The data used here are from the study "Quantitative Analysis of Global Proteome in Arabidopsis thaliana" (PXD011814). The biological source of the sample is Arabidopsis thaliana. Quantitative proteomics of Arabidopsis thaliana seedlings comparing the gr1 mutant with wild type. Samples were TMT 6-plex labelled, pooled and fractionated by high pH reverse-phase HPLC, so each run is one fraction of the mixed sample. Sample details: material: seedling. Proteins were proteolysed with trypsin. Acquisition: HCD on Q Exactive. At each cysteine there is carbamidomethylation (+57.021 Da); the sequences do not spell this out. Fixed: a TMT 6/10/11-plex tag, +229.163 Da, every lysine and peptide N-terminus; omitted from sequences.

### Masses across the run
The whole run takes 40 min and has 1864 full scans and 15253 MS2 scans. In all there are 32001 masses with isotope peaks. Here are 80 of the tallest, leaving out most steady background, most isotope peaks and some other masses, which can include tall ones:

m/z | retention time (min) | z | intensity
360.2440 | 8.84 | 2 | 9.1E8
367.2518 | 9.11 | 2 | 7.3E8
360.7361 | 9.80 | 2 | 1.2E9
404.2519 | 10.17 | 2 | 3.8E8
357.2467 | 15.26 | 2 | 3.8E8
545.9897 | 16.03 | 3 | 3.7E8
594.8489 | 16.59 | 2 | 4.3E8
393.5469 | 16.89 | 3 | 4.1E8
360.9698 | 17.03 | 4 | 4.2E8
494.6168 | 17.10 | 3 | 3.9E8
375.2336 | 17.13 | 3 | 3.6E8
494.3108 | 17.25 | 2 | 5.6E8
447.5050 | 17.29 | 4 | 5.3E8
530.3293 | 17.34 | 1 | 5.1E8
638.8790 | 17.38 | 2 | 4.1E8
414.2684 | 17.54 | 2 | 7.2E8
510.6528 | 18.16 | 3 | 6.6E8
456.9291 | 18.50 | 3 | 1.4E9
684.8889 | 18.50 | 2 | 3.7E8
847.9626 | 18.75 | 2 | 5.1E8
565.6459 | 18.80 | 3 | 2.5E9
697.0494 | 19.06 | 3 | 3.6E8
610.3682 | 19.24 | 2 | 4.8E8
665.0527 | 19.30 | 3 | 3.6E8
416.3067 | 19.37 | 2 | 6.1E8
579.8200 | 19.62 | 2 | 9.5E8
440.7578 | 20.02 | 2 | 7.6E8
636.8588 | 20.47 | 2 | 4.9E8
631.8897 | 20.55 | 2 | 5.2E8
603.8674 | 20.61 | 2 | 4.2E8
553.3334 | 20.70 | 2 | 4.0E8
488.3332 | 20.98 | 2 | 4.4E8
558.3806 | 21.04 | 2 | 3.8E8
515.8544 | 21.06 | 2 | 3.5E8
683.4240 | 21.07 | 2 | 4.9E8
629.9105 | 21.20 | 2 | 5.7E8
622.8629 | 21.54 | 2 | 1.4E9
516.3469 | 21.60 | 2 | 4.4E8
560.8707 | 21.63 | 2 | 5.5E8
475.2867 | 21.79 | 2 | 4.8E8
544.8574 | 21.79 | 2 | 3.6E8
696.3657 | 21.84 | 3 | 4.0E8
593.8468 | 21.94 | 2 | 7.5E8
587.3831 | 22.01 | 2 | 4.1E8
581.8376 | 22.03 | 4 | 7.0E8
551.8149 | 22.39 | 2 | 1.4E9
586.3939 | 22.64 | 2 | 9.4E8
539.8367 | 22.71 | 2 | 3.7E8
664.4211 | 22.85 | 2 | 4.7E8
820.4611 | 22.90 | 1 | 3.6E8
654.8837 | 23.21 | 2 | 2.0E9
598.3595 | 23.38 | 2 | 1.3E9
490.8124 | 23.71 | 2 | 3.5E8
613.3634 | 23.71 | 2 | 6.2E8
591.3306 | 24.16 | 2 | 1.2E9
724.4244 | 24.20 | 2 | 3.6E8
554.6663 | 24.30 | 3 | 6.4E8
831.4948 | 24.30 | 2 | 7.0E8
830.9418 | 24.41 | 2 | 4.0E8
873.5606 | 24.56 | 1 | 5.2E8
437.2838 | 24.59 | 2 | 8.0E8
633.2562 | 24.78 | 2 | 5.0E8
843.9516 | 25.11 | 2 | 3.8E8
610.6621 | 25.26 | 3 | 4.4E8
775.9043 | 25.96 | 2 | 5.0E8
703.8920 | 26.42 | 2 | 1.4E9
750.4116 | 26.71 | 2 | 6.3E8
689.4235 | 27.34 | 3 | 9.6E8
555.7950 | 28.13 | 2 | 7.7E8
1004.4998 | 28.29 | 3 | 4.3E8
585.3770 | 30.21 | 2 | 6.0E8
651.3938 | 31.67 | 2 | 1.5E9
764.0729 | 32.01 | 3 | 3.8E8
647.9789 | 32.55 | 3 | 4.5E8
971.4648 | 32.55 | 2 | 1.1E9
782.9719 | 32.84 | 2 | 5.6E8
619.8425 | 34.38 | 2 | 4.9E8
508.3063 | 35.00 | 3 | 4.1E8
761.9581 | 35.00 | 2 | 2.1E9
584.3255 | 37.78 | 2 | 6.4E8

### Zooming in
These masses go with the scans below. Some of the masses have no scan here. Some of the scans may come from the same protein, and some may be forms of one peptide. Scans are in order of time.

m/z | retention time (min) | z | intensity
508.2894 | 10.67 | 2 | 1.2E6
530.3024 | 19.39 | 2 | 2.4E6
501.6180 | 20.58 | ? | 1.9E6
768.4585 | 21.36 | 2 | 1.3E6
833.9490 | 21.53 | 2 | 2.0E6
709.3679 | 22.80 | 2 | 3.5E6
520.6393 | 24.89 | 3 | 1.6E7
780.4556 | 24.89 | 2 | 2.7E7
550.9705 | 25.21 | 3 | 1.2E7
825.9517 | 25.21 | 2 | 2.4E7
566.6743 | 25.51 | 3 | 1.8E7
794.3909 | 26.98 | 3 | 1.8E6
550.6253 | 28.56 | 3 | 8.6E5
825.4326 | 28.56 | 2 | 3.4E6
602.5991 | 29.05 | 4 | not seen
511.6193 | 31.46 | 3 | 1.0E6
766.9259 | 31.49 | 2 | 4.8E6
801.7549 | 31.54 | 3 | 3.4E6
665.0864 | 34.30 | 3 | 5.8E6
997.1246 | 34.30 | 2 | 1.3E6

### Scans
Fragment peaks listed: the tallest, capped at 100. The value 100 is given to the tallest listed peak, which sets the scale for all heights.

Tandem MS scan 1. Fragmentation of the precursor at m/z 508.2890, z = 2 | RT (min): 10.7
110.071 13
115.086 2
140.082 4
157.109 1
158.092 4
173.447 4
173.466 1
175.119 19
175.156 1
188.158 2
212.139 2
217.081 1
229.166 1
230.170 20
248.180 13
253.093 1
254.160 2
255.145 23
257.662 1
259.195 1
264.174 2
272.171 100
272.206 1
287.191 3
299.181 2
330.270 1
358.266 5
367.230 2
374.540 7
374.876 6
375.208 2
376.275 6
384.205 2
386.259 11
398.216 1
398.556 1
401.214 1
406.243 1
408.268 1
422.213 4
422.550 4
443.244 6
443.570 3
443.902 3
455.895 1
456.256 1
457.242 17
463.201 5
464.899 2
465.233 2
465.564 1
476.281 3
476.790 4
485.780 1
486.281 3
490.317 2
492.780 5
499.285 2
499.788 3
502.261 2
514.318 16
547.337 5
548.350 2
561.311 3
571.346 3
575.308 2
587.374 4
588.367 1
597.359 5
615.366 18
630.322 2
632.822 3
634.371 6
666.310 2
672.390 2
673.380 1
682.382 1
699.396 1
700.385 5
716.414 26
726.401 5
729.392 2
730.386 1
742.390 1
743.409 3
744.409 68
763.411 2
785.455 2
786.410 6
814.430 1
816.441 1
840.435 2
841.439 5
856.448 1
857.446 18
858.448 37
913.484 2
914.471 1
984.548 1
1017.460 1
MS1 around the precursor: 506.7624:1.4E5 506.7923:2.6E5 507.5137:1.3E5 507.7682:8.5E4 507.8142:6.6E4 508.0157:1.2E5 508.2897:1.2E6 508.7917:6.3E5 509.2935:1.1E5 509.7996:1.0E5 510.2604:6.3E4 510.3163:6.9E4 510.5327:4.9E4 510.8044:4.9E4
Suggested sequence: GVQTEPR
How sure: confident
Source protein: Translation initiation factor IF-2, chloroplastic (At1g17220, Q9SHI1)
Labelled peaks:
ion	m/z
y2	272.171
b5	744.409
a5	716.414
y2-NH3	255.145
cleaved tag	230.170
y1	175.119
b4	615.366
b3	514.318
b2	386.259
b4-H2O	597.359
b5-H2O	726.401
a2	358.266
a4	587.374
y1-NH3	158.092
b1	287.191
y5	630.322
parent-H2O^2	499.285
y2-H2O	254.160
y4	502.261
y6	729.392
y3	401.214
y1-H2O	157.109
a1	259.195

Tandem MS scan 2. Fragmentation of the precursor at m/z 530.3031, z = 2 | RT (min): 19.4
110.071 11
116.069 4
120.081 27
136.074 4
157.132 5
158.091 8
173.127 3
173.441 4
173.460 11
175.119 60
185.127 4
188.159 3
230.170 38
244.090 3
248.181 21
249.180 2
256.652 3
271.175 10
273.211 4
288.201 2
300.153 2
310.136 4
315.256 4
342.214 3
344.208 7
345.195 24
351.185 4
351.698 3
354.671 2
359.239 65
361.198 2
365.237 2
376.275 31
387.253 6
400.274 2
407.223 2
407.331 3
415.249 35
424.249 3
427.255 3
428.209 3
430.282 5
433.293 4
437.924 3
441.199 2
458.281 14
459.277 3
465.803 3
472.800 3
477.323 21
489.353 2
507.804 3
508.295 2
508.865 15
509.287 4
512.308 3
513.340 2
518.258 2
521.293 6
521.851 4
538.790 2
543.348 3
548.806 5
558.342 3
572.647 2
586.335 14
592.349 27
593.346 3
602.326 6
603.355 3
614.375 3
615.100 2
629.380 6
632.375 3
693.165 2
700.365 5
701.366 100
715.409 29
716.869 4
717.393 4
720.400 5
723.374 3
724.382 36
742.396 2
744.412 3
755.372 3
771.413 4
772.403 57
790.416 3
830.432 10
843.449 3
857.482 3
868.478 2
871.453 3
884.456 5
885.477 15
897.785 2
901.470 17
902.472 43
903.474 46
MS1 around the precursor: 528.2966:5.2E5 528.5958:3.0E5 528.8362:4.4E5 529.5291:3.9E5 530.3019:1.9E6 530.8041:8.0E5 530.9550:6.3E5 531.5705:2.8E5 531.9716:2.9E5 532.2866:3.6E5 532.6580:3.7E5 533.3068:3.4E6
Suggested sequence: DIQDAIR
How sure: probable
Source protein: Putative receptor-like protein kinase (At2g37050, Q9ZQC2)
Labelled peaks:
ion	m/z
b4	701.366
y3	359.239
y1	175.119
b5	772.403
cleaved tag	230.170
y6	715.409
b1	345.195
b6	885.477
b3	586.335
b2	458.281
y2-NH3	271.175
y1-NH3	158.091
parent-H2O^2	521.293
y5	602.326
AI-CO internal	157.132
a2	430.282
AI internal	185.127
a5	744.412
b5-NH3	755.372
a3	558.342
QD internal	244.090
y3-NH3	342.214
DAI internal	300.153
y2	288.201

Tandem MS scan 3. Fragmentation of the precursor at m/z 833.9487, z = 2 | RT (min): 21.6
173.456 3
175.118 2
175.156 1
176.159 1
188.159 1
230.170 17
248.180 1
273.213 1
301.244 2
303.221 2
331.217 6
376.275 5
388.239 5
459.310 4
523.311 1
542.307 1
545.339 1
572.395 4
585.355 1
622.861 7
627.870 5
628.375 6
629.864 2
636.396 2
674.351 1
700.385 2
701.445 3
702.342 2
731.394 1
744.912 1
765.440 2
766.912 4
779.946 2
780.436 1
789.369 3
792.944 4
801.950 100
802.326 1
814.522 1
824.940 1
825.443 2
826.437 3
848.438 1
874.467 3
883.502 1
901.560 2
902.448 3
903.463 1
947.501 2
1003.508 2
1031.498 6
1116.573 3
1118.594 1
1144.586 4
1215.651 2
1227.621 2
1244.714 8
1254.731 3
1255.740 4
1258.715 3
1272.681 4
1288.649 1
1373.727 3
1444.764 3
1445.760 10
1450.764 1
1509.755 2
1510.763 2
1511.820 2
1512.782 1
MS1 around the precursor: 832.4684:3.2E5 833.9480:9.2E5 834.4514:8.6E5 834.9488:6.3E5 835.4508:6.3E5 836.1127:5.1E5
Suggested sequence: TGPGCSIELM[+15.9949]K
How sure: probable
Source protein: Leucine aminopeptidase 1 (LAP1, P30184)
Labelled peaks:
ion	m/z
parent-CH4SO^2	801.950
cleaved tag	230.170
b8	1031.498
b1	331.217
y1	376.275
b2	388.239
y10-CH4SO	1272.681
y2-CH4SO	459.310
y3-CH4SO	572.395
b9	1144.586
b6	789.369
b7	902.448
a7	874.467
a1	303.221
y9-CH4SO	1215.651
b10-CH4SO	1227.621
b5	702.342
y3	636.396
a8	1003.508
y4	765.440
parent-NH3^2	825.443
a5	674.351
y2	523.311
b4	542.307
y5-CH4SO	814.522
parent-H2O^2	824.940

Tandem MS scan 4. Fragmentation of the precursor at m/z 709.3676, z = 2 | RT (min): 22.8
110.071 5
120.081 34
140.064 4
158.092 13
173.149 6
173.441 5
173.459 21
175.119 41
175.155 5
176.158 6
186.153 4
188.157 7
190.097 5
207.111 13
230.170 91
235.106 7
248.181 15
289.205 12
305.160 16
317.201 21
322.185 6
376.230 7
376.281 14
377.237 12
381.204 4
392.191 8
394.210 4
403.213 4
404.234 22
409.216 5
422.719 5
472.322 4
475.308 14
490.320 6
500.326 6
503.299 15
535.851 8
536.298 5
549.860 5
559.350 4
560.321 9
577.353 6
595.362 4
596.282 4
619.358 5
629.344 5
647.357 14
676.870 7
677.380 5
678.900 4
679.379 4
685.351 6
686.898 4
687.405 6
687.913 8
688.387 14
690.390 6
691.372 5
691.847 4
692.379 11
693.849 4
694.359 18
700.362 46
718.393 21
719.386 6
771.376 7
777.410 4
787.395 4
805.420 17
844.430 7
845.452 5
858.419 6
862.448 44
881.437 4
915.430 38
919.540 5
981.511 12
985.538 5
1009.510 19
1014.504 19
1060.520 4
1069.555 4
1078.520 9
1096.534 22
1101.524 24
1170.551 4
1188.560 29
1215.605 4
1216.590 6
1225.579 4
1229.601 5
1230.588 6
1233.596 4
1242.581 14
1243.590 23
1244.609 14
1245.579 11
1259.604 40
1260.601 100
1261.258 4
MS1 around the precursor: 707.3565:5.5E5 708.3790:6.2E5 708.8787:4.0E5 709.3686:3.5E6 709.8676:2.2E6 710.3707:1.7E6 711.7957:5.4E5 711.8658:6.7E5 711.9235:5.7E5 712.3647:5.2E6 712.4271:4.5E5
Suggested sequence: SSVGSASGFSFR
How sure: confident
Source protein: Protein WVD2-like 4 (WDL4, Q9SJ62)
Labelled peaks:
ion	m/z
cleaved tag	230.170
parent-H2O^2	700.362
b8	862.448
y1	175.119
y9	915.430
imm(F)	120.081
y11	1101.524
b2	404.234
b10	1096.534
b1	317.201
b6	718.393
y10	1014.504
b9	1009.510
b7	805.420
y2-NH3	305.160
b3	503.299
b5	647.357
a3	475.308
y1-NH3	158.092
FS-CO internal	207.111
a9	981.511
a1	289.205
b10-H2O	1078.520
b4	560.321
y3-NH3	392.191
FS internal	235.106
y7	771.376
b8-H2O	844.430
y8	858.419
y2	322.185
b5-H2O	629.344
y3	409.216
a5	619.358
y5-NH3	596.282

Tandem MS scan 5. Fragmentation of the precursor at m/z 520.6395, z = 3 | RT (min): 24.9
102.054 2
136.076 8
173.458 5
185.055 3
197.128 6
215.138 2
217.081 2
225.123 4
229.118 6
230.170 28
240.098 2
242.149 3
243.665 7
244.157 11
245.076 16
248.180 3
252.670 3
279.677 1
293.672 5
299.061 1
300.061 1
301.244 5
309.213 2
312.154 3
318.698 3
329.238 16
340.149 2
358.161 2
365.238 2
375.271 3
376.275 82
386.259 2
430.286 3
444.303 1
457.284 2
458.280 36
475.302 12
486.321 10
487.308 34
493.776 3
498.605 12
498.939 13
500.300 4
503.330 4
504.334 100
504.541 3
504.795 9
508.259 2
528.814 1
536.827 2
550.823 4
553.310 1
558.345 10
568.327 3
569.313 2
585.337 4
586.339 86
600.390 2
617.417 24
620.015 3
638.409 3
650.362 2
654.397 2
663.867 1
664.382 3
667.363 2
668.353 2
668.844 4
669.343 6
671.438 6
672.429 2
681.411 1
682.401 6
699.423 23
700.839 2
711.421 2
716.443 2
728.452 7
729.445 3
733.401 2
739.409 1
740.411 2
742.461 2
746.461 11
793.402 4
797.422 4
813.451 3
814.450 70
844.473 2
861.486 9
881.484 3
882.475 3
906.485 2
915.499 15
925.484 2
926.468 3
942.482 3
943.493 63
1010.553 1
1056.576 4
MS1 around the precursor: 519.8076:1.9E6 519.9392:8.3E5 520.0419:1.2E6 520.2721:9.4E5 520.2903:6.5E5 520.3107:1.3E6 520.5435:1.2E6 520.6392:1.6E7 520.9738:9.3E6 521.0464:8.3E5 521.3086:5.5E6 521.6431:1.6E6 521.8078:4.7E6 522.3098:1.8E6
Suggested sequence: VEQLDELQK
How sure: confident
Source protein: Protein TIC110, chloroplastic (TIC110, Q8LPR9)
Labelled peaks:
ion	m/z
y2	504.334
b3	586.339
y1	376.275
b5	814.450
b6	943.493
b2	458.280
y2-NH3	487.308
cleaved tag	230.170
y3	617.417
b4	699.423
DE internal	245.076
b1	329.238
a6	915.499
y2-NH3^2	244.157
y4	746.461
a3	558.345
y2-H2O	486.321
y5	861.486
y4-H2O	728.452
LD internal	229.118
b4-NH3	682.401
a1	301.244
b7	1056.576
b5-NH3	797.422
a2	430.286
y2^2	252.670
QL internal	242.149
b6-NH3	926.468
b3-H2O	568.327
DE-CO internal	217.081
b6-H2O	925.484
LDE internal	358.161
imm(E)	102.054
y3^2	309.213
b3-NH3	569.313
y3-NH3	600.390
LDE-H2O internal	340.149
b4-H2O	681.411

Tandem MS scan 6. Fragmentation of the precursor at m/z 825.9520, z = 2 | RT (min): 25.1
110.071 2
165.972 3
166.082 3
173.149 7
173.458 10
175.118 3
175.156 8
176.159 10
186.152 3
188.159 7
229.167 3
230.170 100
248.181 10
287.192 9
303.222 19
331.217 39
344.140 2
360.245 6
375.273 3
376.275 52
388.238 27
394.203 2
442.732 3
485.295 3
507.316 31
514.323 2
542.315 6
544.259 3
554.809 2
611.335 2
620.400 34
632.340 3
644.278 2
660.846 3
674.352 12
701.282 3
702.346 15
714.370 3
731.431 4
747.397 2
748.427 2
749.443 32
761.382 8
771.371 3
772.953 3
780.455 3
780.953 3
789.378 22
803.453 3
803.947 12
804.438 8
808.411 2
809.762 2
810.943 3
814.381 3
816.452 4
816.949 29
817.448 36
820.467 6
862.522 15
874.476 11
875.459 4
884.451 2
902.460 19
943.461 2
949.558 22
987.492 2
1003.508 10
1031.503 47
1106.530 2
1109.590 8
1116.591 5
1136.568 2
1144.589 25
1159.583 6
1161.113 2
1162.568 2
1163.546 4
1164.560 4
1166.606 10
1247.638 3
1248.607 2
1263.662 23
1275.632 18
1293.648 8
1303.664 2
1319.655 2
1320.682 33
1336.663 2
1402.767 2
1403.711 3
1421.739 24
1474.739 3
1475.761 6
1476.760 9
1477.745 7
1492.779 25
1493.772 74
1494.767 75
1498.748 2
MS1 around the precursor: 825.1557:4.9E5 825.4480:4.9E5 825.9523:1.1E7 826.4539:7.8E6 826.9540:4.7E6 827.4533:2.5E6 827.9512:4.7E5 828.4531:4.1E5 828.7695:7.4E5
Against scan 3, this peptide measures about 15.99 Da lighter. Shared peaks include scan 3's b2, b4, b5, b6, b7, b8, b9 and y1. Shifted by that mass: that scan's y2 to 507.316, y3 to 620.400, y4 to 749.443.
Suggested sequence: TGPGCSIELMK
How sure: confident
Source protein: Leucine aminopeptidase 1 (LAP1, P30184)
Labelled peaks:
ion	m/z
cleaved tag	230.170
y1	376.275
b8	1031.503
b1	331.217
parent-NH3^2	817.448
y3	620.400
y10	1320.682
y4	749.443
y2	507.316
parent-H2O^2	816.949
b2	388.238
b9	1144.589
y9	1263.662
y6	949.558
b6	789.378
b7	902.460
a1	303.222
b10	1275.632
b5	702.346
y5	862.522
a5	674.352
y8	1166.606
a8	1003.508
y7	1109.590
a6	761.382
b4	542.315
a2	360.245
a9	1116.591
y4-H2O	731.431
a10	1247.638
y9^2	632.340
y10^2	660.846
b6-H2O	771.371
b3	485.295
y10-NH3	1303.664
b7-H2O	884.451

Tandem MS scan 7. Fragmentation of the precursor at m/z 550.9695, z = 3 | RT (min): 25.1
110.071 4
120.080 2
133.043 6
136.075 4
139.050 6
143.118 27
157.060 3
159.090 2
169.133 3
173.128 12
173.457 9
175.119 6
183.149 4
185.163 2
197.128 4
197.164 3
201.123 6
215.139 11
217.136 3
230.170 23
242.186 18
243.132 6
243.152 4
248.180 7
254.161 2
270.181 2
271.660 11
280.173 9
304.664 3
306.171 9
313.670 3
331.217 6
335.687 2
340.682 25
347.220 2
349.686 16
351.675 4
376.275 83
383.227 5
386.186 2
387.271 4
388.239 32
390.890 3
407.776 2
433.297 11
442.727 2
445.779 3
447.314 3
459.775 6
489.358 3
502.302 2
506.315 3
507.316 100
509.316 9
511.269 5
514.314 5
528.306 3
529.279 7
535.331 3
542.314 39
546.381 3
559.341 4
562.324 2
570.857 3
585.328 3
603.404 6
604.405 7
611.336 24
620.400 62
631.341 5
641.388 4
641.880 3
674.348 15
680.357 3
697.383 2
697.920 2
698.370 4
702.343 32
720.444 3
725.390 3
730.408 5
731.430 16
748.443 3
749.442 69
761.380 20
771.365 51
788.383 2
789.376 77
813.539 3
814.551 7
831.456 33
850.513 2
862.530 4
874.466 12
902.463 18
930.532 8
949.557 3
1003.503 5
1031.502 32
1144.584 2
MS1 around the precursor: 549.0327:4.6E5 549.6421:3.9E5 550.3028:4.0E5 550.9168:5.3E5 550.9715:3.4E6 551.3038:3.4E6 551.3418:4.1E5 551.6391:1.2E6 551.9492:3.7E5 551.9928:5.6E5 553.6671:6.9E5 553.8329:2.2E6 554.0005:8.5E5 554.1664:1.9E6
Same neutral mass as scan 6, at another charge and at about the same time. Recurring here: scan 6's b8, b9, y1, y2, y3, y4, y5 and y6.
Suggested sequence: TGPGCSIELMK
How sure: confident
Source protein: Leucine aminopeptidase 1 (LAP1, P30184)
Labelled peaks:
ion	m/z
y2	507.316
y1	376.275
b6	789.376
y4	749.442
y3	620.400
b6-H2O	771.365
b4	542.314
b2	388.239
b8	1031.502
b5	702.343
cleaved tag	230.170
a6	761.380
b7	902.463
y4-H2O	731.430
a5	674.348
a7	874.466
SI-CO internal	173.128
IE-CO internal	215.139
b1	331.217
imm(C(cam))	133.043
SI internal	201.123
IE internal	243.132
a8	1003.503
y5	862.530
y6	949.557
b9	1144.584
y2^2	254.161

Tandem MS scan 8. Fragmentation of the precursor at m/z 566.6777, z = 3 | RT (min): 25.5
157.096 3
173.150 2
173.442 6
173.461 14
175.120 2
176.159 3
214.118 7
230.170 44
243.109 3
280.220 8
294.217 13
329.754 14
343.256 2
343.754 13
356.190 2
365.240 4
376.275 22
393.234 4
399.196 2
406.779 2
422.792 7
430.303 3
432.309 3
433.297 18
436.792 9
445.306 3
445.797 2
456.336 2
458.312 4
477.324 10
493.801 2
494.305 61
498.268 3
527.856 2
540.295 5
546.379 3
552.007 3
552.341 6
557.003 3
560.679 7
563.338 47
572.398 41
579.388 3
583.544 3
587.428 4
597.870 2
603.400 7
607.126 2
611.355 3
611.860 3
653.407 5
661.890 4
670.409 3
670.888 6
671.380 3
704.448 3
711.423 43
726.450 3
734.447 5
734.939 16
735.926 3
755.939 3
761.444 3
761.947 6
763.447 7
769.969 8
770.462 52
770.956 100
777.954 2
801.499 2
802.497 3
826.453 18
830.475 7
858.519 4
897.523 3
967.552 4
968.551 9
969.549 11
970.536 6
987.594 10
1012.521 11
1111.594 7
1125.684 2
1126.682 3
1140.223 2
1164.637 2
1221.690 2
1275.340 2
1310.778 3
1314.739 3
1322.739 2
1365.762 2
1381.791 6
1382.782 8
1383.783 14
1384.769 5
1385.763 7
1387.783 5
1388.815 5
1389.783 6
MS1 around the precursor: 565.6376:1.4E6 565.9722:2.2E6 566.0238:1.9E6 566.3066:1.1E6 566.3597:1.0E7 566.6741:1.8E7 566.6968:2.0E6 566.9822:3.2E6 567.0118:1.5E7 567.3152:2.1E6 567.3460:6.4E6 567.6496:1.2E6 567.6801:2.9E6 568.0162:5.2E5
Suggested sequence: KVWDFSTK
How sure: confident
Source protein: Short-chain dehydrogenase TIC 32, chloroplastic (TIC32, A2RVM0)
Labelled peaks:
ion	m/z
b4^2	494.305
cleaved tag	230.170
y4	711.423
y1	376.275
y5	826.453
b1^2	294.217
b2^2	343.754
y6	1012.521
b4	987.594
y2	477.324
b3^2	436.792
y7	1111.594
parent-H2O^3	560.679
b1	587.428
b7^2	661.890
b6^2 13C	611.860
b6^2	611.355
b6	1221.690
b7	1322.739

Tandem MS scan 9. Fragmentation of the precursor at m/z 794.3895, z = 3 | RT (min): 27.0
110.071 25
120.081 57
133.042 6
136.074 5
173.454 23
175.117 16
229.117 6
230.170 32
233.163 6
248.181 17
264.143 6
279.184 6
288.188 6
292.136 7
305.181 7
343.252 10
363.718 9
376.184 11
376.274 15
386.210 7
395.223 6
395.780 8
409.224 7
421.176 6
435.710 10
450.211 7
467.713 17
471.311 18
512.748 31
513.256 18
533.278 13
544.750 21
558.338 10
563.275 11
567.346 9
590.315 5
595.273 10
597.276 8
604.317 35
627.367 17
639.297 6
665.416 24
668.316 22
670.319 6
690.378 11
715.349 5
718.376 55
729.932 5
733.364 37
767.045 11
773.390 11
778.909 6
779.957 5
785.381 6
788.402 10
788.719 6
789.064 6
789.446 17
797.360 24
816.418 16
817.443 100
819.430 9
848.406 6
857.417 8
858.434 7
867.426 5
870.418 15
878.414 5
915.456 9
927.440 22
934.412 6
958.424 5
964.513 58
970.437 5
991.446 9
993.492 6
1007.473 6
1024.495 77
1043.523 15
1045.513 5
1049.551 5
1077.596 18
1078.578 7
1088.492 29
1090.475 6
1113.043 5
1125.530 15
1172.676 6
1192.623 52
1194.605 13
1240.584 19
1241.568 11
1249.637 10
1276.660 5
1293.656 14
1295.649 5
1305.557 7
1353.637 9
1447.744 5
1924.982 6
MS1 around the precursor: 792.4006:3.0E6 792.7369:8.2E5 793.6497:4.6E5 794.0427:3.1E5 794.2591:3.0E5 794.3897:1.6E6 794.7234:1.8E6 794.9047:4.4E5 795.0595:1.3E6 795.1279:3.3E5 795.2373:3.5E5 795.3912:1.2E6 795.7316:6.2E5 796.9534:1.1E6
Suggested sequence: LQSCVFLDTPGHEAFGAM[+15.9949]R
How sure: confident
Source protein: Translation initiation factor IF-2, chloroplastic (At1g17220, Q9SHI1)
Labelled peaks:
ion	m/z
b5	817.443
y10-CH4SO	1024.495
b6	964.513
imm(F)	120.081
b4	718.376
b8	1192.623
y7-CH4SO	733.364
y6-CH4SO	604.317
cleaved tag	230.170
y10-CH4SO^2	512.748
y10	1088.492
imm(H)	110.071
y7	797.360
y6	668.316
y9-CH4SO	927.440
y10^2	544.750
b2	471.311
b7	1077.596
a5	789.446
y8^2	467.713
y1	175.117
y8-CH4SO	870.418
b9	1293.656
y5-CH4SO	533.278
y11-CH4SO^2	563.275
a4	690.378
FLD internal	376.184
y11^2	595.273
b1	343.252
b3	558.338
y8-CH4SO^2	435.710
y9	991.446
y5	597.276
b13^2	857.417
y4	450.211
LD internal	229.117
b13-H2O^2	848.406
imm(C(cam))	133.042
y8	934.412
parent-NH3^3	788.719
b11	1447.744
b9-NH3	1276.660

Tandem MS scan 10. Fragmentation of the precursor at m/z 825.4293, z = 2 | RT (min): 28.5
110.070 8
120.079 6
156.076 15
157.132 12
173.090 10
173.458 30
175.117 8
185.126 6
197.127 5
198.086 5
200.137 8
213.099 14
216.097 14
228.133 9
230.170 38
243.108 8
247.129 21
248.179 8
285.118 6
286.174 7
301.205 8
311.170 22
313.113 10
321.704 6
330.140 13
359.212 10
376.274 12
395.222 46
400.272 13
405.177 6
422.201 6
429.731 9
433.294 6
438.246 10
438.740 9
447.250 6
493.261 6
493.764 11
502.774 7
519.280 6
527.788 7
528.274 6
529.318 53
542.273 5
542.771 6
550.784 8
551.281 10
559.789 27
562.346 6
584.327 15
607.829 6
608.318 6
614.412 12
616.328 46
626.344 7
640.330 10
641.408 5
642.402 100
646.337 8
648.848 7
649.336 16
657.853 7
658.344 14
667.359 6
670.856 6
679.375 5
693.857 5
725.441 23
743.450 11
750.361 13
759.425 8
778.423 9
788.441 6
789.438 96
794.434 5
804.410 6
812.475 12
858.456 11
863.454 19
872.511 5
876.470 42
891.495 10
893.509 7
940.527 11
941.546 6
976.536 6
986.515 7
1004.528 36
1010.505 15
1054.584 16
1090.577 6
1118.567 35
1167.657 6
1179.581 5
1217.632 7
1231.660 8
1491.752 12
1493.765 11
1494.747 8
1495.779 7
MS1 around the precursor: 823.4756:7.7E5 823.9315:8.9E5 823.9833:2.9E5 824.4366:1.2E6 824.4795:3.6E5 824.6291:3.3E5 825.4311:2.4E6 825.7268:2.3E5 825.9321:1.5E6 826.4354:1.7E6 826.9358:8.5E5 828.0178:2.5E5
Suggested sequence: AVEIM[+15.9949]SQNLTALD
How sure: probable
Source protein: Acetylornithine aminotransferase, chloroplastic/mitochondrial (WIN1, Q9M8M7)
Labelled peaks:
ion	m/z
b4	642.402
b5	789.438
b3	529.318
b6	876.470
cleaved tag	230.170
b7	1004.528
b8	1118.567
b5-CH4SO	725.441
y2	247.129
SQN internal	330.140
b2	400.272
a4	614.412
b6-CH4SO	812.475
b7-CH4SO	940.527
b6-H2O	858.456
b1	301.205
y6	646.337
b9	1231.660
b7-H2O	986.515
LTA internal	286.174
b9-CH4SO	1167.657
a8	1090.577
a7	976.536

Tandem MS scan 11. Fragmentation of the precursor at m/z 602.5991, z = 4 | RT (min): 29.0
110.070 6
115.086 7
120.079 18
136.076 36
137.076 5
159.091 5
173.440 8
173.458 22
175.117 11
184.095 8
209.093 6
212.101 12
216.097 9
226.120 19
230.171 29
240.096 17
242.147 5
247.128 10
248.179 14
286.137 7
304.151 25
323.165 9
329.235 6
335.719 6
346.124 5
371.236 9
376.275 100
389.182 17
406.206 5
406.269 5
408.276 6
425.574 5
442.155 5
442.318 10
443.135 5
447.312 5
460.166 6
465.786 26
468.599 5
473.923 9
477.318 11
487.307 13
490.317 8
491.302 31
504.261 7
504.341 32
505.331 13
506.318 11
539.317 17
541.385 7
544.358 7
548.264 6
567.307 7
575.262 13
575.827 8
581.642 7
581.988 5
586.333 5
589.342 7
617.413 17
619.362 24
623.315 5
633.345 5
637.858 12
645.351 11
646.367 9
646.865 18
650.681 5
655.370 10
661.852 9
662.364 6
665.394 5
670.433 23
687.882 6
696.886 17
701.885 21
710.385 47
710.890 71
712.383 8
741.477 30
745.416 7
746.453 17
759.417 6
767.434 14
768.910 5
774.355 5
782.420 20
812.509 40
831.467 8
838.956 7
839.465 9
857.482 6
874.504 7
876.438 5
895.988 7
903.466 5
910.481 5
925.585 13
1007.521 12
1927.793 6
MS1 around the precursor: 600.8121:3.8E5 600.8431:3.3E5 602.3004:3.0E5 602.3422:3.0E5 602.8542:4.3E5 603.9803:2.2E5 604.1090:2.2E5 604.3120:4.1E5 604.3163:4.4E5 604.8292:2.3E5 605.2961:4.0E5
Suggested sequence: KLDDFQSQLQELQK
How sure: confident
Source protein: 65-kDa microtubule-associated protein 1 (MAP65-1, Q9FLP0)
Labelled peaks:
ion	m/z
y1	376.275
b8^2	710.890
y2	504.341
cleaved tag	230.171
b4^2	465.786
b8-H2O^2	701.885
b7^2	646.865
imm(F)	120.079
y4	746.453
y3	617.413
b5^2	539.317
b9^2	767.434
y2-NH3	487.307
b7-H2O^2	637.858
b10^2	831.467
y5	874.504
b11^2	895.988
b3^2	408.276
y5-NH3	857.482

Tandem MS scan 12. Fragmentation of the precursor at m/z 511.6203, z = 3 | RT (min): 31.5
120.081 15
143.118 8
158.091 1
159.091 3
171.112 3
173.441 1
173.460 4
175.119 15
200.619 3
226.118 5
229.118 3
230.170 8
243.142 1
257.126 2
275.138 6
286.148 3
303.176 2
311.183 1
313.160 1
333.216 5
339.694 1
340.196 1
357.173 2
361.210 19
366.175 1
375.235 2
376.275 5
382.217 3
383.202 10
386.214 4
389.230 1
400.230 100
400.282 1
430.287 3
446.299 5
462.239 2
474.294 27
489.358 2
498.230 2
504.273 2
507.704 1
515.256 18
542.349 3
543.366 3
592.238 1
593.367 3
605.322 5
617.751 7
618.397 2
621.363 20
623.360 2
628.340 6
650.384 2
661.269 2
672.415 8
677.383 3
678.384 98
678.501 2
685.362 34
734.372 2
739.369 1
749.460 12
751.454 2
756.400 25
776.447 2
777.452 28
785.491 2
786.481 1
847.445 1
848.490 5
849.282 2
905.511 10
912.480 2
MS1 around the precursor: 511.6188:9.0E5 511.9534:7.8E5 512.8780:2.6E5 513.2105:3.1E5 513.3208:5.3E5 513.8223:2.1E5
Suggested sequence: MIFGVAGIDPQR
How sure: confident
Source protein: ABC transporter I family member 20 (ABCI20, Q9LZ98)
Labelled peaks:
ion	m/z
y3	400.230
b4	678.384
y6	685.362
b5	777.452
b2	474.294
y7	756.400
b3	621.363
b1	361.210
y4	515.256
y1	175.119
imm(F)	120.081
a5	749.460
b7	905.511
y3-NH3	383.202
VA-CO internal	143.118
cleaved tag	230.170
y5	628.340
b6	848.490
a2	446.299
PQ internal	226.118
a1	333.216
y3^2	200.619
VA internal	171.112
y2-NH3	286.148
a3	593.367
y3-H2O	382.217
ID internal	229.118
y4-NH3	498.230
y2	303.176
y9	912.480
a4	650.384
y1-NH3	158.091
y7-NH3	739.369

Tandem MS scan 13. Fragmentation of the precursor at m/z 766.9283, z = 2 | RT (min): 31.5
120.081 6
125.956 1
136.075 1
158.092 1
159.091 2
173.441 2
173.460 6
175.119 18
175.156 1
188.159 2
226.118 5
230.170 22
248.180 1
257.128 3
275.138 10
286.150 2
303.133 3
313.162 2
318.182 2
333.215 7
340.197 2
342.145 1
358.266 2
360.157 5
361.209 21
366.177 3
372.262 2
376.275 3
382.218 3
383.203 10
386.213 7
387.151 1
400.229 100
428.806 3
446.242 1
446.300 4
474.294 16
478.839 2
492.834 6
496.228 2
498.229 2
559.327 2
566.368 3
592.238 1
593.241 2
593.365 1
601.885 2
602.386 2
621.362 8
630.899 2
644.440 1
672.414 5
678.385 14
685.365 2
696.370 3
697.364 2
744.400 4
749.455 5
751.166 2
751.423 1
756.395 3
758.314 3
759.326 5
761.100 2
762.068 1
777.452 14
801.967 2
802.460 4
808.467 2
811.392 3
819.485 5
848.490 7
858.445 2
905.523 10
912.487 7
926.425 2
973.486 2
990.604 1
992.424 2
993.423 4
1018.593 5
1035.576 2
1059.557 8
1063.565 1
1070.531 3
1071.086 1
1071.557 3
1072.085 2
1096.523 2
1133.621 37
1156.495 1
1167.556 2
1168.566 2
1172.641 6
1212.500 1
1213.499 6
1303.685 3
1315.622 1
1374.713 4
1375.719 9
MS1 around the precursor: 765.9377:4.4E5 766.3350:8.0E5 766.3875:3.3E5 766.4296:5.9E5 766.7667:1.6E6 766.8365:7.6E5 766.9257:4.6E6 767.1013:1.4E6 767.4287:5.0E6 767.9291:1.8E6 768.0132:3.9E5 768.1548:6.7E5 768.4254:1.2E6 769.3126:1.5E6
The same neutral mass as scan 12, in a different charge state and at about the same time. The peaks in common include that scan's b4, b5, b6, y1, y3, y6, y7 and y9.
Suggested sequence: MIFGVAGIDPQR
How sure: confident
Source protein: ABC transporter I family member 20 (ABCI20, Q9LZ98)
Labelled peaks:
ion	m/z
y3	400.229
b9	1133.621
cleaved tag	230.170
b1	361.209
y1	175.119
b2	474.294
b5	777.452
b4	678.385
y3-NH3	383.203
b3	621.362
y10	1059.557
b6	848.490
y9	912.487
a1	333.215
imm(F)	120.081
y11	1172.641
a5	749.455
b8	1018.593
PQ internal	226.118
a2	446.300
y7	756.395
y3-H2O	382.218
y4-NH3	498.229
y2-NH3	286.150
y6	685.365
IFG internal	318.182
a3	593.365
a8	990.604
y1-NH3	158.092

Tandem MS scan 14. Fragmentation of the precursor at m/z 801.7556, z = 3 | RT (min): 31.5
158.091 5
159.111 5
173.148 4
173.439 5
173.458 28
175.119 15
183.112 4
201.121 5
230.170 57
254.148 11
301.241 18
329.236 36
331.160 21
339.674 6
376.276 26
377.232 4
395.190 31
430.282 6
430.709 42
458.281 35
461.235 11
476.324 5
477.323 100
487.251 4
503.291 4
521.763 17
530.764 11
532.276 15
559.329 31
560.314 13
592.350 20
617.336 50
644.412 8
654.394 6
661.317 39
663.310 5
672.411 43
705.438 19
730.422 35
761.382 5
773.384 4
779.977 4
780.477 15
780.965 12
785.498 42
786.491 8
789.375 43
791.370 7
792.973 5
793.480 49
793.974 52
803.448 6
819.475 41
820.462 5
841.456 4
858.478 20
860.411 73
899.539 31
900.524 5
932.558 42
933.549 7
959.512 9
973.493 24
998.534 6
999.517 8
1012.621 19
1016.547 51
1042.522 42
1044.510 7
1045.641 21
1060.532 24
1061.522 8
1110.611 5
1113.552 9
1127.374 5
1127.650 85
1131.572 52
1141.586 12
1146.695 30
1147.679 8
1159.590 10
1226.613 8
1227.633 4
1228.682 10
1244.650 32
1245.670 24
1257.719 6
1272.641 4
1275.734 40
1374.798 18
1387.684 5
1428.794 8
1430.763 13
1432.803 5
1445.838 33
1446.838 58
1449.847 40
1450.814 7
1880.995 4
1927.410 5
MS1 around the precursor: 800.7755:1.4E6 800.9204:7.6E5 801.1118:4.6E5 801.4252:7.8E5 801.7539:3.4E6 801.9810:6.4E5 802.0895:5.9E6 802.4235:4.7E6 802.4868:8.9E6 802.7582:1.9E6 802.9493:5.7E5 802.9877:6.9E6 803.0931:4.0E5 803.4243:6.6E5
Suggested sequence: ACAEQALSVLN[+0.9840]GTQLGGQSIR
How sure: confident
Source protein: Polyadenylate-binding protein RBP45C (RBP45C, Q93W34)
Labelled peaks:
ion	m/z
b6	860.411
cleaved tag	230.170
y11	1131.572
y10	1016.547
y6	617.336
b5	789.375
b8-H2O	1042.522
b4	661.317
y7	730.422
y12	1244.650
b7	973.493
b8	1060.532
y8	858.478
y1	175.119
b3	532.276
y14	1430.763
y5	560.314
b9-H2O	1141.586
b2	461.235
b9	1159.590
y9	959.512
y11-H2O	1113.552
y10-NH3	999.517
y10-H2O	998.534
a5	761.382
b11	1387.684
y1-NH3	158.091
y12-NH3	1227.633
y4	503.291
y8-NH3	841.456

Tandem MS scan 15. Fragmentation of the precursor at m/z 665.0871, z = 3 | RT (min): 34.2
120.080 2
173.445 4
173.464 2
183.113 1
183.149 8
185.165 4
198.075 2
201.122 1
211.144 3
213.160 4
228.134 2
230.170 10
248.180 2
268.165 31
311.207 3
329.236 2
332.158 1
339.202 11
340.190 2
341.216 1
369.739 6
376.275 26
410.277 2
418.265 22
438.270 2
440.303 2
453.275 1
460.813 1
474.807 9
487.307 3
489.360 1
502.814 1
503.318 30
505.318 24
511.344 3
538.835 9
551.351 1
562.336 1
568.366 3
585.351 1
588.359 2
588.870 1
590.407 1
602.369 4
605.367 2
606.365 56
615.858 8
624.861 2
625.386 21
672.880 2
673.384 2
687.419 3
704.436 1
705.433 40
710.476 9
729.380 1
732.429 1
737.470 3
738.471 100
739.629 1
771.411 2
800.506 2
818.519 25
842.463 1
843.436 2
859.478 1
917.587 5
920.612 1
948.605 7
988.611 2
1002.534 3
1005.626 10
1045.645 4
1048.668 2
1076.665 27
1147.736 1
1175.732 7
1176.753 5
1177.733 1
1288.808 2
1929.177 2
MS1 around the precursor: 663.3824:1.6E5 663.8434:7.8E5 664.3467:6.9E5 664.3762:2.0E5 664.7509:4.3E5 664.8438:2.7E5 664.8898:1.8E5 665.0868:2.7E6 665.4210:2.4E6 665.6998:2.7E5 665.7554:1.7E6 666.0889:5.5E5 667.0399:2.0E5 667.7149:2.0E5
Suggested sequence: PLAGGLPIGAVLVTEK
How sure: confident
Source protein: Acetylornithine aminotransferase, chloroplastic/mitochondrial (WIN1, Q9M8M7)
Labelled peaks:
ion	m/z
b6	738.471
y3	606.365
y4	705.433
GLP internal	268.165
b10	1076.665
y1	376.275
y5	818.519
y2	505.318
b5	625.386
PIGA internal	339.202
b9	1005.626
cleaved tag	230.170
a6	710.476
LP-CO internal	183.149
b11	1175.732
b8	948.605
y6	917.587
VL internal	213.160
y8	1045.645
VL-CO internal	185.165
LP internal	211.144
b4	568.366
b3	511.344
y4-H2O	687.419
y2-H2O	487.307
y3-H2O	588.359
a10	1048.668
y5-H2O	800.506
GGL internal	228.134
b2	440.303
PIGAV internal	438.270
b12	1288.808
VT internal	201.122
IGAV internal	341.216
a8	920.612
y12-H2O^2	704.436
VT-H2O internal	183.113
PIGAVL internal	551.351
a11	1147.736

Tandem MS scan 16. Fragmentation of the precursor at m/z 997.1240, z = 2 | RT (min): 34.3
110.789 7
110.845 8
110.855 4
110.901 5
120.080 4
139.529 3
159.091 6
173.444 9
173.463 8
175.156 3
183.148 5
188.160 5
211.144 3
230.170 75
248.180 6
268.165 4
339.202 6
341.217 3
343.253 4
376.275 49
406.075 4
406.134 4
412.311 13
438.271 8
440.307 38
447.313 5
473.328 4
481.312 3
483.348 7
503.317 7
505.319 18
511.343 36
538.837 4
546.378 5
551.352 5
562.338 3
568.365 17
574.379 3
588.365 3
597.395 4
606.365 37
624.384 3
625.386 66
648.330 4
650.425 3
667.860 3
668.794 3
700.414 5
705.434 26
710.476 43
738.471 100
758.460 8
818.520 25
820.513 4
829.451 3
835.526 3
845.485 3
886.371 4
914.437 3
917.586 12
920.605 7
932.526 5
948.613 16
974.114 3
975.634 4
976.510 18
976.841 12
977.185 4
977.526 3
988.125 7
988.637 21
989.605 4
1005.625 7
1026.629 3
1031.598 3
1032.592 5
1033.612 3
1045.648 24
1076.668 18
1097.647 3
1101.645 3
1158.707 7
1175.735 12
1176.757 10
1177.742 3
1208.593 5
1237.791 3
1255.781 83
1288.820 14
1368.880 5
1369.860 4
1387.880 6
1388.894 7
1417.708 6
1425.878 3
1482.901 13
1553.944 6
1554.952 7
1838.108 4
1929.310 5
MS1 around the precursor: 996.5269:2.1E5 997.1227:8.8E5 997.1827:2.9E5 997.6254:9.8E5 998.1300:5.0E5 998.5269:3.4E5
The same neutral mass as scan 15, in a different charge state and at about the same time. Recurring here: that scan's b12, y1, y2, y3, y4, y5, y6 and y8.
Suggested sequence: PLAGGLPIGAVLVTEK
How sure: confident
Source protein: Acetylornithine aminotransferase, chloroplastic/mitochondrial (WIN1, Q9M8M7)
Labelled peaks:
ion	m/z
b6	738.471
y10	1255.781
cleaved tag	230.170
b5	625.386
y1	376.275
a6	710.476
b2	440.307
y3	606.365
b3	511.343
y4	705.434
y5	818.520
y8	1045.648
b10	1076.668
y2	505.319
b4	568.365
b8	948.613
b12	1288.820
y13	1482.901
a2	412.311
b11	1175.735
y6	917.586
PIGAV internal	438.271
b13 13C	1388.894
parent-H2O^2	988.125
a3	483.348
b9	1005.625
y14 13C	1554.952
PIGA internal	339.202
b13	1387.880
y14	1553.944
LP-CO internal	183.148
PIGAVL internal	551.352
y11	1368.880
GLP internal	268.165
b13-H2O	1369.860
a5	597.395
y12	1425.878
IGAV internal	341.217
LP internal	211.144
b7	835.526

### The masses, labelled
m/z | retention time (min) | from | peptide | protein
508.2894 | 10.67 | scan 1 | GVQTEPR | At1g17220
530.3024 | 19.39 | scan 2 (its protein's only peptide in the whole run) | DIQDAIR | Putative receptor-like protein kinase (Q9ZQC2) (rests on one peptide)
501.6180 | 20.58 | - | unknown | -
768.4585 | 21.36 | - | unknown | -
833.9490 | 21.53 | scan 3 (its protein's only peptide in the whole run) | TGPGCSIELM[+15.9949]K | LAP1 (rests on one peptide)
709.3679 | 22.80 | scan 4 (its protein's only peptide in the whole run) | SSVGSASGFSFR | WDL4 (rests on one peptide)
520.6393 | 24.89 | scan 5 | VEQLDELQK | TIC110
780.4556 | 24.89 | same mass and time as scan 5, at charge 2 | VEQLDELQK | TIC110
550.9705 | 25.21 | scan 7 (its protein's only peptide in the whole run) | TGPGCSIELMK | LAP1 (rests on one peptide)
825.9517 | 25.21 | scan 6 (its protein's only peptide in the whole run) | TGPGCSIELMK | LAP1 (rests on one peptide)
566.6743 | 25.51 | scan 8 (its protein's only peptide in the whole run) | KVWDFSTK | TIC32 (rests on one peptide)
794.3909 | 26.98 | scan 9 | LQSCVFLDTPGHEAFGAM[+15.9949]R | At1g17220
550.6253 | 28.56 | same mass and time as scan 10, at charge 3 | AVEIM[+15.9949]SQNLTALD | WIN1
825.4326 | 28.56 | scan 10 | AVEIM[+15.9949]SQNLTALD | WIN1
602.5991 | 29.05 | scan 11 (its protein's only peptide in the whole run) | KLDDFQSQLQELQK | MAP65-1 (rests on one peptide)
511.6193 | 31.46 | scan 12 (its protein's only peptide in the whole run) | MIFGVAGIDPQR | ABCI20 (rests on one peptide)
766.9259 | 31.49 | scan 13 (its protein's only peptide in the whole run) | MIFGVAGIDPQR | ABCI20 (rests on one peptide)
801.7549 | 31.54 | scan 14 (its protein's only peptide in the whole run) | ACAEQALSVLN[+0.9840]GTQLGGQSIR | RBP45C (rests on one peptide)
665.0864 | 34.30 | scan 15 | PLAGGLPIGAVLVTEK | WIN1
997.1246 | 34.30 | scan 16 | PLAGGLPIGAVLVTEK | WIN1

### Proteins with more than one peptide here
- Scans 1 and 9: 2 peptides of Translation initiation factor IF-2, chloroplastic (At1g17220, Q9SHI1). These scans cover residues 233-239 and 551-569 of its 1026 residues.
- Scans 10, 15 and 16: 2 peptides of Acetylornithine aminotransferase, chloroplastic/mitochondrial (WIN1, Q9M8M7). These scans cover residues 312-327 and 445-457 of its 457 residues.